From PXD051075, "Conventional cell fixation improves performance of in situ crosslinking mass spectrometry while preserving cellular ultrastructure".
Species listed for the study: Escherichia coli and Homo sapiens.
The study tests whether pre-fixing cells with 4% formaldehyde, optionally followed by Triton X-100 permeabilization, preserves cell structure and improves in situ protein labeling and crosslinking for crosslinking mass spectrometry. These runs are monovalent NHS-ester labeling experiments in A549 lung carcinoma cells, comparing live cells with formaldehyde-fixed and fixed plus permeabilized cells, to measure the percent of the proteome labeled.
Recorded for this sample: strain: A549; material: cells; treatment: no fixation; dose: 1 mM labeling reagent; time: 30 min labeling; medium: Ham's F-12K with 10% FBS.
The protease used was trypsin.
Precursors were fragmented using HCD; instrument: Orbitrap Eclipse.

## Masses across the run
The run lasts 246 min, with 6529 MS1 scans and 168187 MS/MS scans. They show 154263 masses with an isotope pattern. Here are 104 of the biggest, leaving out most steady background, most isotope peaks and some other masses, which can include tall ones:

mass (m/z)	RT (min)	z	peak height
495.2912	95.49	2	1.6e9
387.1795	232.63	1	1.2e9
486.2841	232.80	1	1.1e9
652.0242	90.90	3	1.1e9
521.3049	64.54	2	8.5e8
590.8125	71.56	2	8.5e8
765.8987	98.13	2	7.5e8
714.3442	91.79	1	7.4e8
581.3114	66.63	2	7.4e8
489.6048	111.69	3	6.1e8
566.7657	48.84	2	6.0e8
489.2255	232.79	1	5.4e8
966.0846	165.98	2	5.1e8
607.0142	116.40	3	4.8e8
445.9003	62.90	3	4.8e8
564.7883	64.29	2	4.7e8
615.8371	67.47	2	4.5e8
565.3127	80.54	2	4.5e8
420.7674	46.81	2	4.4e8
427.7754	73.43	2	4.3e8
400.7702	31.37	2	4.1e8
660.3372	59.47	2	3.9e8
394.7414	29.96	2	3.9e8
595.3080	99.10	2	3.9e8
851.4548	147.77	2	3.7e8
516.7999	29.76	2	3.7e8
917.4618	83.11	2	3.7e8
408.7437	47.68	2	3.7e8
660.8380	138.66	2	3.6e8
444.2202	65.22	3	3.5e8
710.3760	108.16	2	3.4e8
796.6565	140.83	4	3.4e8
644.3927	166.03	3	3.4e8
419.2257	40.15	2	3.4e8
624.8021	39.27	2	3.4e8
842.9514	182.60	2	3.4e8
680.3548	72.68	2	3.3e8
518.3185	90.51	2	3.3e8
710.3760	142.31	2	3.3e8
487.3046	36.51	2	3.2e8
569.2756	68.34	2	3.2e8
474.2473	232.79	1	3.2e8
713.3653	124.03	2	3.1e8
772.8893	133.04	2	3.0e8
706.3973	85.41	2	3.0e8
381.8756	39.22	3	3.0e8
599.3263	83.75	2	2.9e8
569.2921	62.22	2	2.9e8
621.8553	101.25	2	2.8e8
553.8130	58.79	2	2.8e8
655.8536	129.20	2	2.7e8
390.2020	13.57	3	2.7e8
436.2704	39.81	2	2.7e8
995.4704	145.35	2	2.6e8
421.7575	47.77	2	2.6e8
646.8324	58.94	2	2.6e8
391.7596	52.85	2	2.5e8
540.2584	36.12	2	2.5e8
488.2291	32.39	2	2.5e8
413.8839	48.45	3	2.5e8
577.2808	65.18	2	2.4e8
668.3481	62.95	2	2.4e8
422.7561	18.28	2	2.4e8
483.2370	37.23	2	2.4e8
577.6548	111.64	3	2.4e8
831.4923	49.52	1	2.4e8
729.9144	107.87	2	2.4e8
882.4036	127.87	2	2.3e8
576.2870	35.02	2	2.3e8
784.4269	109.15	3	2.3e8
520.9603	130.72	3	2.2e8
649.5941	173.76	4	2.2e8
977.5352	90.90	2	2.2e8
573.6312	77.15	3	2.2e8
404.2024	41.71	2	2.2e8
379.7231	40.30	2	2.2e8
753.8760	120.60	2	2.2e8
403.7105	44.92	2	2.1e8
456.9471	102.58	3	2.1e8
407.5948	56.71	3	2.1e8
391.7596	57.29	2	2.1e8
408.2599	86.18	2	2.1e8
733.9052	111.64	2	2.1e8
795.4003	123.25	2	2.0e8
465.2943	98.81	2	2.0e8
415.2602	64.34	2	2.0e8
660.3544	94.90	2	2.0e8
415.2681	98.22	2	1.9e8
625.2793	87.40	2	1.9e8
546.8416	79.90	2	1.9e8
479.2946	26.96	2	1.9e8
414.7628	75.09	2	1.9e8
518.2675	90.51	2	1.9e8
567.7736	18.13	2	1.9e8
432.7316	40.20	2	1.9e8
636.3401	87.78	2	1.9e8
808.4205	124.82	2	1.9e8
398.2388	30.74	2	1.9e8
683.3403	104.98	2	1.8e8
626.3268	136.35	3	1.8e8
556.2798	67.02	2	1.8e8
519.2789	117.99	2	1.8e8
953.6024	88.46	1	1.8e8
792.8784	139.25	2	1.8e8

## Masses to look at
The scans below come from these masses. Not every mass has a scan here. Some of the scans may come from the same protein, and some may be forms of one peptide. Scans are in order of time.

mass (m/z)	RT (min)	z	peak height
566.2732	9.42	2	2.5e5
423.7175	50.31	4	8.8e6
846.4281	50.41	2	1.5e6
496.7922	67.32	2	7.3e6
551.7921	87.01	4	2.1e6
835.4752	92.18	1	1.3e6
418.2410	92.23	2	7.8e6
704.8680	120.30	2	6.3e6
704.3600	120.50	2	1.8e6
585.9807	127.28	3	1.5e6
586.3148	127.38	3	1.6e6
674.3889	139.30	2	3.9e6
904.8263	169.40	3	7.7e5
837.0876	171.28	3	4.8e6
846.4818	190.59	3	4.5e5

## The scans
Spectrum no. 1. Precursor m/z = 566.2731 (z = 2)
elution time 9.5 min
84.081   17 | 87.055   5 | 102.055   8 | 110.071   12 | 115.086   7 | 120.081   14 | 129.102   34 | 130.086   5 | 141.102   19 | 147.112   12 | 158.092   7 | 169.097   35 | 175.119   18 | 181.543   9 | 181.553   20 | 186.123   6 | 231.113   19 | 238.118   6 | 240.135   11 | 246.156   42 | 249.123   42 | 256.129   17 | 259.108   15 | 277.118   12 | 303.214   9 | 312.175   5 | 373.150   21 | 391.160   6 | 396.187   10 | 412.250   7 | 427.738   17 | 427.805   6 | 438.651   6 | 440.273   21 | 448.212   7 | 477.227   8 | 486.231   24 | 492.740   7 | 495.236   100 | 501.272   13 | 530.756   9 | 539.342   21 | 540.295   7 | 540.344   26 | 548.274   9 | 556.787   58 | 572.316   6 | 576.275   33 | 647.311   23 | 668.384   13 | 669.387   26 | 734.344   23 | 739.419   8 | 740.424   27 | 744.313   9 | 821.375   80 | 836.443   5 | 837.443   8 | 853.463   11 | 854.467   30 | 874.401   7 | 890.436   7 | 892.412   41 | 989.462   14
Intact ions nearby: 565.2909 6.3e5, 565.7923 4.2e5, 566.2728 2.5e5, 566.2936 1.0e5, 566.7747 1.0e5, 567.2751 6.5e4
Peaks accounted for: 175.12 [y1], 246.16 [y2], 448.21 [y4], 576.28 [y6], 647.31 [y7], 734.34 [y8], 821.38 [y9], 892.41 [y10], 989.46 [y11], 495.24 [y11++], 530.76 [y12++], 240.14 [b3], 158.09 [y1-NH3], 874.40 [y10-H2O], 486.23 [y11-H2O++], 115.09 [a2], 238.12 [internal PAS-H2O], 256.13 [internal PAS]
Top candidate: AAPASSAGASDAR
Probability: 0.99
Other possibilities: none close
Likely co-fragmented peptide: EFNAEVHRK, 2+, precursor 565.29. Ions: 147.11 [y1], 277.12 [b2], 303.21 [y2], 391.16 [b3], 440.27 [y3], 539.34 [y4], 668.38 [y5], 739.42 [y6], 853.46 [y7]

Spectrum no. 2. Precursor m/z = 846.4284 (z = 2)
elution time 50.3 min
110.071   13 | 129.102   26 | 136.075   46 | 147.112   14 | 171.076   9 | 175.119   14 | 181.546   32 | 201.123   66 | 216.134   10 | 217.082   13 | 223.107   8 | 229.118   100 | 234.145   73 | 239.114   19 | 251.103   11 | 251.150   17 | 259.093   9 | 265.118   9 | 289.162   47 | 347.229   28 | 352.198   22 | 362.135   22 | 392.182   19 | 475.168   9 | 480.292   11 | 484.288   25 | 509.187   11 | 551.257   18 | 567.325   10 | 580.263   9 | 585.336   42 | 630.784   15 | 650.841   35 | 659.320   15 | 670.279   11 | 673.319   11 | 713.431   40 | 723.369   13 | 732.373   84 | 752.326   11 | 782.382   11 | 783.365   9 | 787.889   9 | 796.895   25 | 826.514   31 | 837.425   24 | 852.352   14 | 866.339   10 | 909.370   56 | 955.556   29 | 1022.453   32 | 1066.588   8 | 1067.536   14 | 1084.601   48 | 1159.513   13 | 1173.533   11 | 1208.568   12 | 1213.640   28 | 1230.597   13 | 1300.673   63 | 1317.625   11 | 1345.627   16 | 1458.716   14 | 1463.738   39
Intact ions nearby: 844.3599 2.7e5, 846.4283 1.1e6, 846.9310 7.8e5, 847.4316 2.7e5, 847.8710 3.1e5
Peaks accounted for: 147.11 [y1], 234.15 [y2], 347.23 [y3], 484.29 [y4], 585.34 [y5], 713.43 [y6], 826.51 [y7], 955.56 [y8], 1084.60 [y9], 1213.64 [y10], 1300.67 [y11], 650.84 [y11++], 1463.74 [y12], 732.37 [y12++], 796.90 [y13++], 229.12 [b2], 392.18 [b3], 866.34 [b7], 1208.57 [b10], 1345.63 [b11], 673.32 [b11++], 1458.72 [b12], 129.10 [y1-H2O], 216.13 [y2-H2O], 567.33 [y5-H2O], 1066.59 [y9-H2O], 723.37 [y12-H2O++], 787.89 [y13-H2O++], 201.12 [a2], 1317.63 [a11], 837.43 [parent-H2O++], 217.08 [internal SE], 223.11 [internal YS-CO], 239.11 [internal TH], 251.10 [internal YS], 251.15 [internal HI], 259.09 [internal EE], 352.20 [internal THI], 475.17 [internal SEEE], 480.29 [internal LKTH], 509.19 [internal EYSE], 110.07 [imm(H)], 136.08 [imm(Y)]
Top candidate: VEYSEEELKTHISK
Probability: 0.99
Other possibilities: none close

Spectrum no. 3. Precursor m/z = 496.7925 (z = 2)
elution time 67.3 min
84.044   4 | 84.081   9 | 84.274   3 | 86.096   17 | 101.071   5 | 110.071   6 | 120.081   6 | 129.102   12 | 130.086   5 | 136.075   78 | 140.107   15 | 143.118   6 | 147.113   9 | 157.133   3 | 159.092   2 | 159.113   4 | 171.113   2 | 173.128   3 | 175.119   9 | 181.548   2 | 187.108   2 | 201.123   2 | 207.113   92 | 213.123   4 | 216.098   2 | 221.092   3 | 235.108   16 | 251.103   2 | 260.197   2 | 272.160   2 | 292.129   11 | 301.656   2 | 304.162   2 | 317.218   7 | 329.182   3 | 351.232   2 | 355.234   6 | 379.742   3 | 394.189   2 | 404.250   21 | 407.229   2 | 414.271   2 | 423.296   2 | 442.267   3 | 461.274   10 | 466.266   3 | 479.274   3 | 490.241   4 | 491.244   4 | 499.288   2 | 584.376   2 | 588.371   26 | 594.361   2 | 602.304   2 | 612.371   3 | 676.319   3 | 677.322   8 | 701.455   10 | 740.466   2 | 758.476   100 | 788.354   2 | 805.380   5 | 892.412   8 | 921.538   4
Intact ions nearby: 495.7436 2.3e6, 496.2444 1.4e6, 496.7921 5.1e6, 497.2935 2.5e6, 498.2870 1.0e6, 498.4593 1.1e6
Peaks accounted for: 147.11 [y1], 260.20 [y2], 317.22 [y3], 404.25 [y4], 588.37 [y5], 701.46 [y6], 351.23 [y6++], 758.48 [y7], 379.74 [y7++], 921.54 [y8], 461.27 [y8++], 235.11 [b2], 292.13 [b3], 129.10 [y1-H2O], 130.09 [y1-NH3], 740.47 [y7-H2O], 207.11 [a2], 143.12 [internal GL-CO], 171.11 [internal GL], 221.09 [internal YG], 272.16 [internal K(prop)S], 329.18 [internal K(prop)SG], 355.23 [internal GLK(prop)], 442.27 [internal GLK(prop)S], 84.08 [imm(K-NH3)], 86.10 [imm(L/I)], 136.08 [imm(Y)]
Top candidate: AYGLK(prop)SGLK
Probability: 0.90
Other possibilities: none close

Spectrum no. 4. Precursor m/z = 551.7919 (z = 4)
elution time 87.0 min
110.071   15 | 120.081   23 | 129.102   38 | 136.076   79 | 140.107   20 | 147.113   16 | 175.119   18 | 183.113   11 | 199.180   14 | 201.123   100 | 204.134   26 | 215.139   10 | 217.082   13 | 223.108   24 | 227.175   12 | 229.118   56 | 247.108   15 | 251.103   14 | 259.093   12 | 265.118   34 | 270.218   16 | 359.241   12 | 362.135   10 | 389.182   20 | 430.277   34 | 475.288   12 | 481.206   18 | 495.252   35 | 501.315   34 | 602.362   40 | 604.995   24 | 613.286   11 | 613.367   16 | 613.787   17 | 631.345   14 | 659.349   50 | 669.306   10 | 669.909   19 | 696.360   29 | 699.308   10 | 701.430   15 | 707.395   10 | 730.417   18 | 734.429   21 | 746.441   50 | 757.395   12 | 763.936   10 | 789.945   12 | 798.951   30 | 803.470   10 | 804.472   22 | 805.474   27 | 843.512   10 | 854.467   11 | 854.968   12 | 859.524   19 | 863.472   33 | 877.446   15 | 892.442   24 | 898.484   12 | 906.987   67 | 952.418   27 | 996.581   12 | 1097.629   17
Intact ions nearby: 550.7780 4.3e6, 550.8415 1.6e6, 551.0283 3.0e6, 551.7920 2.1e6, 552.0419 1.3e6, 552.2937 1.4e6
Against scan 2, the neutral mass is about 512.30 Da heavier. Recurring here: scan 2's b2 and y1. Shifted by that mass, divided by the ion's charge: that scan's y2 to 746.44 (y7 here), y3 to 859.52 (y8 here), y4 to 996.58 (y9 here), y5 to 1097.63 (y10 here), y11++ to 906.99 (y16++ here).
Peaks accounted for: 147.11 [y1], 204.13 [y2], 475.29 [y5], 746.44 [y7], 859.52 [y8], 996.58 [y9], 1097.63 [y10], 613.37 [y11++], 669.91 [y12++], 734.43 [y13++], 798.95 [y14++], 863.47 [y15++], 906.99 [y16++], 605.00 [y16+++], 659.35 [y17+++], 229.12 [b2], 129.10 [y1-H2O], 789.95 [y14-H2O++], 854.47 [y15-H2O++], 898.48 [y16-NH3++], 201.12 [a2], 215.14 [internal TL], 217.08 [internal SE], 223.11 [internal YS-CO], 251.10 [internal YS], 259.09 [internal EE], 110.07 [imm(H)], 136.08 [imm(Y)], 854.97 [y15-H2O++ M+1]
Top candidate: VEYSEEELKTHISK(prop)GTLGK
Probability: 0.85
Other possibilities: other, probability 0.15

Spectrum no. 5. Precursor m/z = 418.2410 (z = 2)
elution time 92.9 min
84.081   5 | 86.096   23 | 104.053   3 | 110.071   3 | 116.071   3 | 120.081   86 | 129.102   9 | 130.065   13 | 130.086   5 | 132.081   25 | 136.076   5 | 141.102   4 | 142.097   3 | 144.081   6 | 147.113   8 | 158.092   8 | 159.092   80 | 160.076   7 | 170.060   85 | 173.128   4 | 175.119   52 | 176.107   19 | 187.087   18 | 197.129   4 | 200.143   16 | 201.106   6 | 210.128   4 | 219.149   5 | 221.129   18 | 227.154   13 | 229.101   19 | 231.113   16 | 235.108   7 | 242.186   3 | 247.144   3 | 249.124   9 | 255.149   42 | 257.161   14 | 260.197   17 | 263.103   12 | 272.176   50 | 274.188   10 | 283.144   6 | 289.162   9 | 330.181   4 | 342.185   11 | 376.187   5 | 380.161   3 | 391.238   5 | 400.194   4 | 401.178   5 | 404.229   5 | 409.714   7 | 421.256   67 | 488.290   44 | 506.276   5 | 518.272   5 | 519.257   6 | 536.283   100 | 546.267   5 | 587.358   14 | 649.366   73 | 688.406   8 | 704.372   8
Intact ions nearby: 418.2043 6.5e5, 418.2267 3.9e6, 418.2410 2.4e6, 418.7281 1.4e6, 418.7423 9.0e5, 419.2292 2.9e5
Peaks accounted for: 147.11 [y1], 260.20 [y2], 391.24 [y3], 488.29 [y4], 587.36 [y5], 688.41 [y6], 249.12 [b2], 129.10 [y1-H2O], 130.09 [y1-NH3], 242.19 [y2-H2O], 231.11 [b2-H2O], 330.18 [b3-H2O], 221.13 [a2], 342.19 [internal PML], 84.08 [imm(K-NH3)], 86.10 [imm(L/I)], 104.05 [imm(M)], 120.08 [imm(F)]
Top candidate: FTVPMLK
Probability: 0.99
Other possibilities: none close

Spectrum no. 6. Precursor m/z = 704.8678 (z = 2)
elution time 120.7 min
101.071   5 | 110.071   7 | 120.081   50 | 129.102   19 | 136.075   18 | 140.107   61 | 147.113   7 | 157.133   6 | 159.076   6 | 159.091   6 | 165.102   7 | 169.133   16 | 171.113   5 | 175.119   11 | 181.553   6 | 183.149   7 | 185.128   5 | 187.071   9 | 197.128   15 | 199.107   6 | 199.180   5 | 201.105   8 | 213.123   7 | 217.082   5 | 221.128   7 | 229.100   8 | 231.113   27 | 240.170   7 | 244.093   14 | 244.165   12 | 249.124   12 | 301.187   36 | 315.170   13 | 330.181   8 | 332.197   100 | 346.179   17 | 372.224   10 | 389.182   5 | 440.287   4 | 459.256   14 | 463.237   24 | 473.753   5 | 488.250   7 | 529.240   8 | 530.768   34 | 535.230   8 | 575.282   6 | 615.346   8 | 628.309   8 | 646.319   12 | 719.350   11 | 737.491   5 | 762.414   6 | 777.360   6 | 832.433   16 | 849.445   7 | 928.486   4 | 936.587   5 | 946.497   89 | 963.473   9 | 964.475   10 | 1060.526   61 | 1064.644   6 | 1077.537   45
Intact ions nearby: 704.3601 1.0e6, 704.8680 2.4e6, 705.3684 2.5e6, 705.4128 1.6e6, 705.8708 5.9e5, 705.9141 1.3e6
Peaks accounted for: 175.12 [y1], 535.23 [y4], 719.35 [y5], 832.43 [y6], 963.47 [y7], 1060.53 [y8], 530.77 [y8++], 249.12 [b2], 231.11 [b2-H2O], 330.18 [b3-H2O], 221.13 [a2], 120.08 [imm(F)], 964.48 [y7 M+1]
Top candidate: FTVPMLK(prop)EAC(cam)R selected as M+1
Probability: 0.90
Other possibilities: none close

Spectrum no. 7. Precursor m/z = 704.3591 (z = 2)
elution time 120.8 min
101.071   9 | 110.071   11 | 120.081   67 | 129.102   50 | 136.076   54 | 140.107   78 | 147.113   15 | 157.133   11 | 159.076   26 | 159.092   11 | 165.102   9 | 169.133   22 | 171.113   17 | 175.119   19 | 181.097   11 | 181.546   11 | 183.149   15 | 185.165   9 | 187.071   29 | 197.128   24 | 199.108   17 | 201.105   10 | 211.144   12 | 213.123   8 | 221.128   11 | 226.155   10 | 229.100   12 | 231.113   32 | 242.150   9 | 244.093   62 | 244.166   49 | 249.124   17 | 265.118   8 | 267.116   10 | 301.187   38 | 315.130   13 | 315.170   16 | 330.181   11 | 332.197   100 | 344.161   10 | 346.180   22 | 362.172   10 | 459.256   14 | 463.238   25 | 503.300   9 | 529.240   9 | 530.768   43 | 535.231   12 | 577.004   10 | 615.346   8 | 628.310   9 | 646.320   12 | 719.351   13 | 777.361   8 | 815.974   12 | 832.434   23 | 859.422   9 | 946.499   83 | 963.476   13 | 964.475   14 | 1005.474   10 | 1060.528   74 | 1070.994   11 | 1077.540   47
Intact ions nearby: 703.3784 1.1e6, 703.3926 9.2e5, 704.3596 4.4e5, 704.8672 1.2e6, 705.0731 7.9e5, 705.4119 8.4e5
Against scan 5, the neutral mass is about 572.24 Da heavier. Shared peaks include that scan's b2. Shifted by that mass: scan 5's y1 to 719.35 (y5 here), y2 to 832.43 (y6 here), y3 to 963.48 (y7 here), y4 to 1060.53 (y8 here).
Peaks accounted for: 175.12 [y1], 535.23 [y4], 719.35 [y5], 832.43 [y6], 963.48 [y7], 1060.53 [y8], 530.77 [y8++], 249.12 [b2], 231.11 [b2-H2O], 330.18 [b3-H2O], 221.13 [a2], 120.08 [imm(F)], 964.48 [y7 M+1]
Top candidate: FTVPMLK(prop)EAC(cam)R
Probability: 0.90
Other possibilities: none close

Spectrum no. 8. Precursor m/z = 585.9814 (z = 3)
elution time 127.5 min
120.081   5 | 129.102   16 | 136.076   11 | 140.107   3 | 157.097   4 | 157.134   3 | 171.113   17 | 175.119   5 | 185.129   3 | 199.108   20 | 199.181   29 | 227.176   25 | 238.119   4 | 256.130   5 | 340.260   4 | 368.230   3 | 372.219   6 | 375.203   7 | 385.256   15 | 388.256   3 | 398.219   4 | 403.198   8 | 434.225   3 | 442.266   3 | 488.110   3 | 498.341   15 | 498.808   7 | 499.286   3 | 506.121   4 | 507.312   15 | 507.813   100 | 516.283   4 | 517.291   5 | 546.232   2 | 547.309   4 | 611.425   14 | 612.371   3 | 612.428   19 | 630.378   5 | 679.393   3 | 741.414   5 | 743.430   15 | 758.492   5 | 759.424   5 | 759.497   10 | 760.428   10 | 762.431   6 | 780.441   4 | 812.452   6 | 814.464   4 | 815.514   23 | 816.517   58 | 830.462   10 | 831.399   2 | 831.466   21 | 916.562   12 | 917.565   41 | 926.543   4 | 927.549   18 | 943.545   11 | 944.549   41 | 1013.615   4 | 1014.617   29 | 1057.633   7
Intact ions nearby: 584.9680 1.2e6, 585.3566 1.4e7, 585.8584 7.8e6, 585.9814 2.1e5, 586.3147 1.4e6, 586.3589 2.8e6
Peaks accounted for: 546.23 [y4], 831.40 [y6], 499.29 [b4], 612.37 [b5], 741.41 [b6], 812.45 [b7], 120.08 [b2-H2O++], 398.22 [b7-NH3++]
Top candidate: KQELLEALTK(prop)HFQD
Probability: 0.40
Other possibilities: other, probability 0.60

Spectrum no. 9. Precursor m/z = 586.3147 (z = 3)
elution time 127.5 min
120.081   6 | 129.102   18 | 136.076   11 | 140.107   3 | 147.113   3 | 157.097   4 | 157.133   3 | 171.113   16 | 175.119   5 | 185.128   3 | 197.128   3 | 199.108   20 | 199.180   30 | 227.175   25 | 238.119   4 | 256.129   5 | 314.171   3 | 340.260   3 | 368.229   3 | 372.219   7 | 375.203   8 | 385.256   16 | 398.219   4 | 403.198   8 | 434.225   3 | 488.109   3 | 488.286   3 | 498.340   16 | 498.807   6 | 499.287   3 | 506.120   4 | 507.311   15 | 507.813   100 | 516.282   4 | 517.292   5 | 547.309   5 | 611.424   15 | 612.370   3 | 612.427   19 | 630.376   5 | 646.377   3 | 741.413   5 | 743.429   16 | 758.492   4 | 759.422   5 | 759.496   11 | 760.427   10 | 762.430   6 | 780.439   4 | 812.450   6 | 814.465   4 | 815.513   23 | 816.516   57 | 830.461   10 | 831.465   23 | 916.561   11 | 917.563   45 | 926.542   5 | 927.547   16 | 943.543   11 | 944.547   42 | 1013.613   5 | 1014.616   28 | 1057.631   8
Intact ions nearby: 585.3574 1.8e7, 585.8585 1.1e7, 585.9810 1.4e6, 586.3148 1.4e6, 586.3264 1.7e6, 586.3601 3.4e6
Peaks accounted for: 499.29 [b4], 612.37 [b5], 741.41 [b6], 812.45 [b7], 120.08 [b2-H2O++], 398.22 [b7-NH3++]
Top candidate: KQELLEALTK(prop)HFQD selected as M+1
Probability: 0.35
Other possibilities: other, probability 0.65

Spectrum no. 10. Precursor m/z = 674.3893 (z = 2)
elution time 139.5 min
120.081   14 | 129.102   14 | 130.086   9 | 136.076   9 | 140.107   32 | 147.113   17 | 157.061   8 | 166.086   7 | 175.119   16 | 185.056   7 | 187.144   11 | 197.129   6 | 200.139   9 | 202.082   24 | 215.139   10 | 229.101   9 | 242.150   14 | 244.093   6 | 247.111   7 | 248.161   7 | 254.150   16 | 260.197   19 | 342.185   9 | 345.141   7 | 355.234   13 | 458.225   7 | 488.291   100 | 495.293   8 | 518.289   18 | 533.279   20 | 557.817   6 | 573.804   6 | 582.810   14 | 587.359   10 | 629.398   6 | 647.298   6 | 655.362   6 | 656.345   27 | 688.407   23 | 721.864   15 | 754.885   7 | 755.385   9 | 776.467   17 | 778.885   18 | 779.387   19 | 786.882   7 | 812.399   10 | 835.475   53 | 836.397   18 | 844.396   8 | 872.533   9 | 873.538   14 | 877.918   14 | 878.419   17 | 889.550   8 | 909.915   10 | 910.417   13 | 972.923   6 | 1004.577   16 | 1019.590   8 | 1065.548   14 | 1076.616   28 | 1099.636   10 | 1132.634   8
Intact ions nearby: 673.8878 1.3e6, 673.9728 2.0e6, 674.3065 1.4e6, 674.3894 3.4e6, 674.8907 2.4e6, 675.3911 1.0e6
Against scan 5, this peptide measures about 512.30 Da heavier. Recurring here: that scan's y1, y2, y4, y5 and y6.
Peaks accounted for: 147.11 [y1], 260.20 [y2], 488.29 [y4], 587.36 [y5], 688.41 [y6], 835.48 [y7], 1019.59 [y8], 1076.62 [y9], 129.10 [y1-H2O], 130.09 [y1-NH3], 254.15 [b3-H2O], 495.29 [b5-H2O], 342.19 [internal PML], 355.23 [internal LGK(prop)], 120.08 [imm(F)]
Top candidate: GTLGK(prop)FTVPMLK
Probability: 0.90
Other possibilities: none close

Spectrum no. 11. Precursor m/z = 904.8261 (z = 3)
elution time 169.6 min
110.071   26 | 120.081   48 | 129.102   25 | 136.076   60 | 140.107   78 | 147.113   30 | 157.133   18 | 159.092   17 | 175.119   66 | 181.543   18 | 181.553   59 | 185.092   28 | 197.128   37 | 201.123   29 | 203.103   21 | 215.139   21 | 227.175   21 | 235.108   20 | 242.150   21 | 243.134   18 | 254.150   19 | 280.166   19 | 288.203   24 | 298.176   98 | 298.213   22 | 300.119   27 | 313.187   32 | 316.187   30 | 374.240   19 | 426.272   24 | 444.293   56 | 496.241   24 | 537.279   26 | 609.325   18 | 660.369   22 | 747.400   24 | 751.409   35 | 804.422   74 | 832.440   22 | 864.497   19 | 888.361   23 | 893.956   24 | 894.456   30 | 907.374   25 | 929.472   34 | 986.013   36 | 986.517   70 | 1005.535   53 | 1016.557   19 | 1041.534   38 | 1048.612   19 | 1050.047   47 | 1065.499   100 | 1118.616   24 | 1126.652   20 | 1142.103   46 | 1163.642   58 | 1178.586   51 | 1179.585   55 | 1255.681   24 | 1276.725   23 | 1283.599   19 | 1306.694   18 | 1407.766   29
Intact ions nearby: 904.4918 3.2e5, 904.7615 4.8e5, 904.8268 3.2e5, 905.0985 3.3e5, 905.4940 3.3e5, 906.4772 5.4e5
Peaks accounted for: 147.11 [y1], 374.24 [y3], 1005.54 [y9], 1118.62 [y10], 1255.68 [y11], 893.96 [y16++], 929.47 [y17++], 986.01 [y18++], 1050.05 [y19++], 1142.10 [y20++], 203.10 [b2], 316.19 [b3], 129.10 [y1-H2O], 1041.53 [y19-NH3++], 185.09 [b2-H2O], 298.18 [b3-H2O], 313.19 [internal QLA], 426.27 [internal LK(prop)Q], 110.07 [imm(H)], 120.08 [imm(F)], 894.46 [y16++ M+1], 986.52 [y18++ M+1]
Top candidate: TTLLK(prop)QLASEDISHITPTQGFNIK selected as M+1
Probability: 0.90
Other possibilities: none close

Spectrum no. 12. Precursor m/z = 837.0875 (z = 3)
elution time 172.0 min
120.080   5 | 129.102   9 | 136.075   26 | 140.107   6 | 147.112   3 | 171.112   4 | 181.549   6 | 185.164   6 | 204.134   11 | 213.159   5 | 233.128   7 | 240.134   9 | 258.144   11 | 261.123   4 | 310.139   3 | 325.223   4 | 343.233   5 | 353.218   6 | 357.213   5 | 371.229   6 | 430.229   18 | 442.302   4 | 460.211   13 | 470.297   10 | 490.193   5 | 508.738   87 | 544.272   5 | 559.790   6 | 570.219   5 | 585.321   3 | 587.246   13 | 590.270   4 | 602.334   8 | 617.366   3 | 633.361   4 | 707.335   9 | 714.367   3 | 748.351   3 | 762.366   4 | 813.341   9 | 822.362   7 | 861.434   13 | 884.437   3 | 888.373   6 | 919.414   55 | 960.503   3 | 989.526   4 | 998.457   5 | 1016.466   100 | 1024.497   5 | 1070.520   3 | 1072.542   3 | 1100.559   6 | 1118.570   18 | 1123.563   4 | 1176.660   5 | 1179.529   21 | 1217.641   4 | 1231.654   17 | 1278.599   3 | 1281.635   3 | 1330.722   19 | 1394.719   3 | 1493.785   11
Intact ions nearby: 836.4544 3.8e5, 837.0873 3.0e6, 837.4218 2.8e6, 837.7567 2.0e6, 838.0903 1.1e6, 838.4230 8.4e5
Peaks accounted for: 147.11 [y1], 204.13 [y2], 430.23 [y4], 544.27 [y5], 707.34 [y6], 822.36 [y7], 919.41 [y8], 460.21 [y8++], 1016.47 [y9], 508.74 [y9++], 1179.53 [y10], 590.27 [y10++], 1278.60 [y11], 171.11 [b2], 258.14 [b3], 371.23 [b4], 470.30 [b5], 585.32 [b6], 714.37 [b7], 861.43 [b8], 989.53 [b9], 1118.57 [b10], 559.79 [b10++], 1231.65 [b11], 1330.72 [b12], 1493.79 [b13], 129.10 [y1-H2O], 998.46 [y9-H2O], 240.13 [b3-H2O], 353.22 [b4-H2O], 1100.56 [b10-H2O], 343.23 [a4], 442.30 [a5], 185.16 [internal LV-CO], 213.16 [internal LV], 233.13 [internal YP-CO], 261.12 [internal YP], 310.14 [internal PPD], 357.21 [internal GSLV], 490.19 [internal PDYN], 587.25 [internal PPDYN], 120.08 [imm(F)], 136.08 [imm(Y)]
Top candidate: LGSLVDEFKELVYPPDYNPEGK
Probability: 0.99
Other possibilities: none close

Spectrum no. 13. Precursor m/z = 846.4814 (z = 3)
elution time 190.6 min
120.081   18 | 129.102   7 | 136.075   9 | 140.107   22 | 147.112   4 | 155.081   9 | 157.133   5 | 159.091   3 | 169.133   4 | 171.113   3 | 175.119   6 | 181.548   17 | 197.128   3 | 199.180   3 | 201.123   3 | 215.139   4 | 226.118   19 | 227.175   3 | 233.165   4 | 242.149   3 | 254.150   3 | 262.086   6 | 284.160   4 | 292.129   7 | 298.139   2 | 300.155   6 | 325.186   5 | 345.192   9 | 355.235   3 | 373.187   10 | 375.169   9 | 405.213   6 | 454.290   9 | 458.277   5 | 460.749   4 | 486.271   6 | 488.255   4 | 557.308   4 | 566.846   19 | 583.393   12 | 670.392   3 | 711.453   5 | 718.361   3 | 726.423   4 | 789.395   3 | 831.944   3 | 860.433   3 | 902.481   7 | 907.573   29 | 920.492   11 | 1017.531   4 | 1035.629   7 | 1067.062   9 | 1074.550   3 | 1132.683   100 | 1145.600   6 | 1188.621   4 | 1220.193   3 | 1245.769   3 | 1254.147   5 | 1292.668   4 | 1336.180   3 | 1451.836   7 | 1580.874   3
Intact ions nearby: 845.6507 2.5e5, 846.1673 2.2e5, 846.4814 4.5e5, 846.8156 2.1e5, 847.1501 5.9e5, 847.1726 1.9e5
Peaks accounted for: 175.12 [y1], 583.39 [y5], 711.45 [y6], 907.57 [y8], 454.29 [y8++], 1035.63 [y10], 1132.68 [y11], 566.85 [y11++], 1245.77 [y12], 262.09 [b2], 375.17 [b3], 488.26 [b4], 920.49 [b7], 460.75 [b7++], 1145.60 [b10], 1292.67 [b11], 718.36 [b6-H2O], 902.48 [b7-H2O], 155.08 [internal PG], 169.13 [internal PV-CO], 197.13 [internal PV], 199.18 [internal LI-CO], 215.14 [internal IT], 226.12 [internal QP], 227.18 [internal LI], 325.19 [internal PVQ], 373.19 [internal PGAF], 486.27 [internal FK(prop)PG], 120.08 [imm(F)]
Top candidate: TC(cam)LITFK(prop)PGAFIPGAPVQPVVLR
Probability: 0.90
Other possibilities: none close

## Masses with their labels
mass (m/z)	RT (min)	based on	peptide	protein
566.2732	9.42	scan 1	AAPASSAGASDAR	LPCAT1
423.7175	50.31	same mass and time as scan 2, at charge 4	VEYSEEELKTHISK	XRCC6
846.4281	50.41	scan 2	VEYSEEELKTHISK	XRCC6
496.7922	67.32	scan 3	AYGLK(prop)SGLK	XRCC6
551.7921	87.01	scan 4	VEYSEEELKTHISK(prop)GTLGK	XRCC6
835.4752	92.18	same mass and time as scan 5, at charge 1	FTVPMLK	XRCC6
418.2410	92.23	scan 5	FTVPMLK	XRCC6
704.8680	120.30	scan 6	FTVPMLK(prop)EAC(cam)R selected as M+1	XRCC6
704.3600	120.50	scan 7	FTVPMLK(prop)EAC(cam)R	XRCC6
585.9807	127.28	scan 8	KQELLEALTK(prop)HFQD (only a guess)	XRCC6, if the peptide is right
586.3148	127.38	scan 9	KQELLEALTK(prop)HFQD selected as M+1 (only a guess)	XRCC6, if the peptide is right
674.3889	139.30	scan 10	GTLGK(prop)FTVPMLK	XRCC6
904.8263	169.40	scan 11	TTLLK(prop)QLASEDISHITPTQGFNIK selected as M+1	ARL3
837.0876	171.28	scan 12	LGSLVDEFKELVYPPDYNPEGK	XRCC6
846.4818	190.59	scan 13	TC(cam)LITFK(prop)PGAFIPGAPVQPVVLR	LPCAT1

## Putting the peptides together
- Scans 1 and 13: 2 peptides of Lysophosphatidylcholine acyltransferase 1 (LPCAT1, Q8NF37). These scans cover residues 10-22 and 215-237 of its 534 residues.
- Scans 2, 3, 4, 5, 6, 7, 10 and 12: 7 peptides of X-ray repair cross-complementing protein 6 (XRCC6, P12956). These scans cover residues 518-539 and 557-595 of its 609 residues. Scans 8 and 9 may belong here too.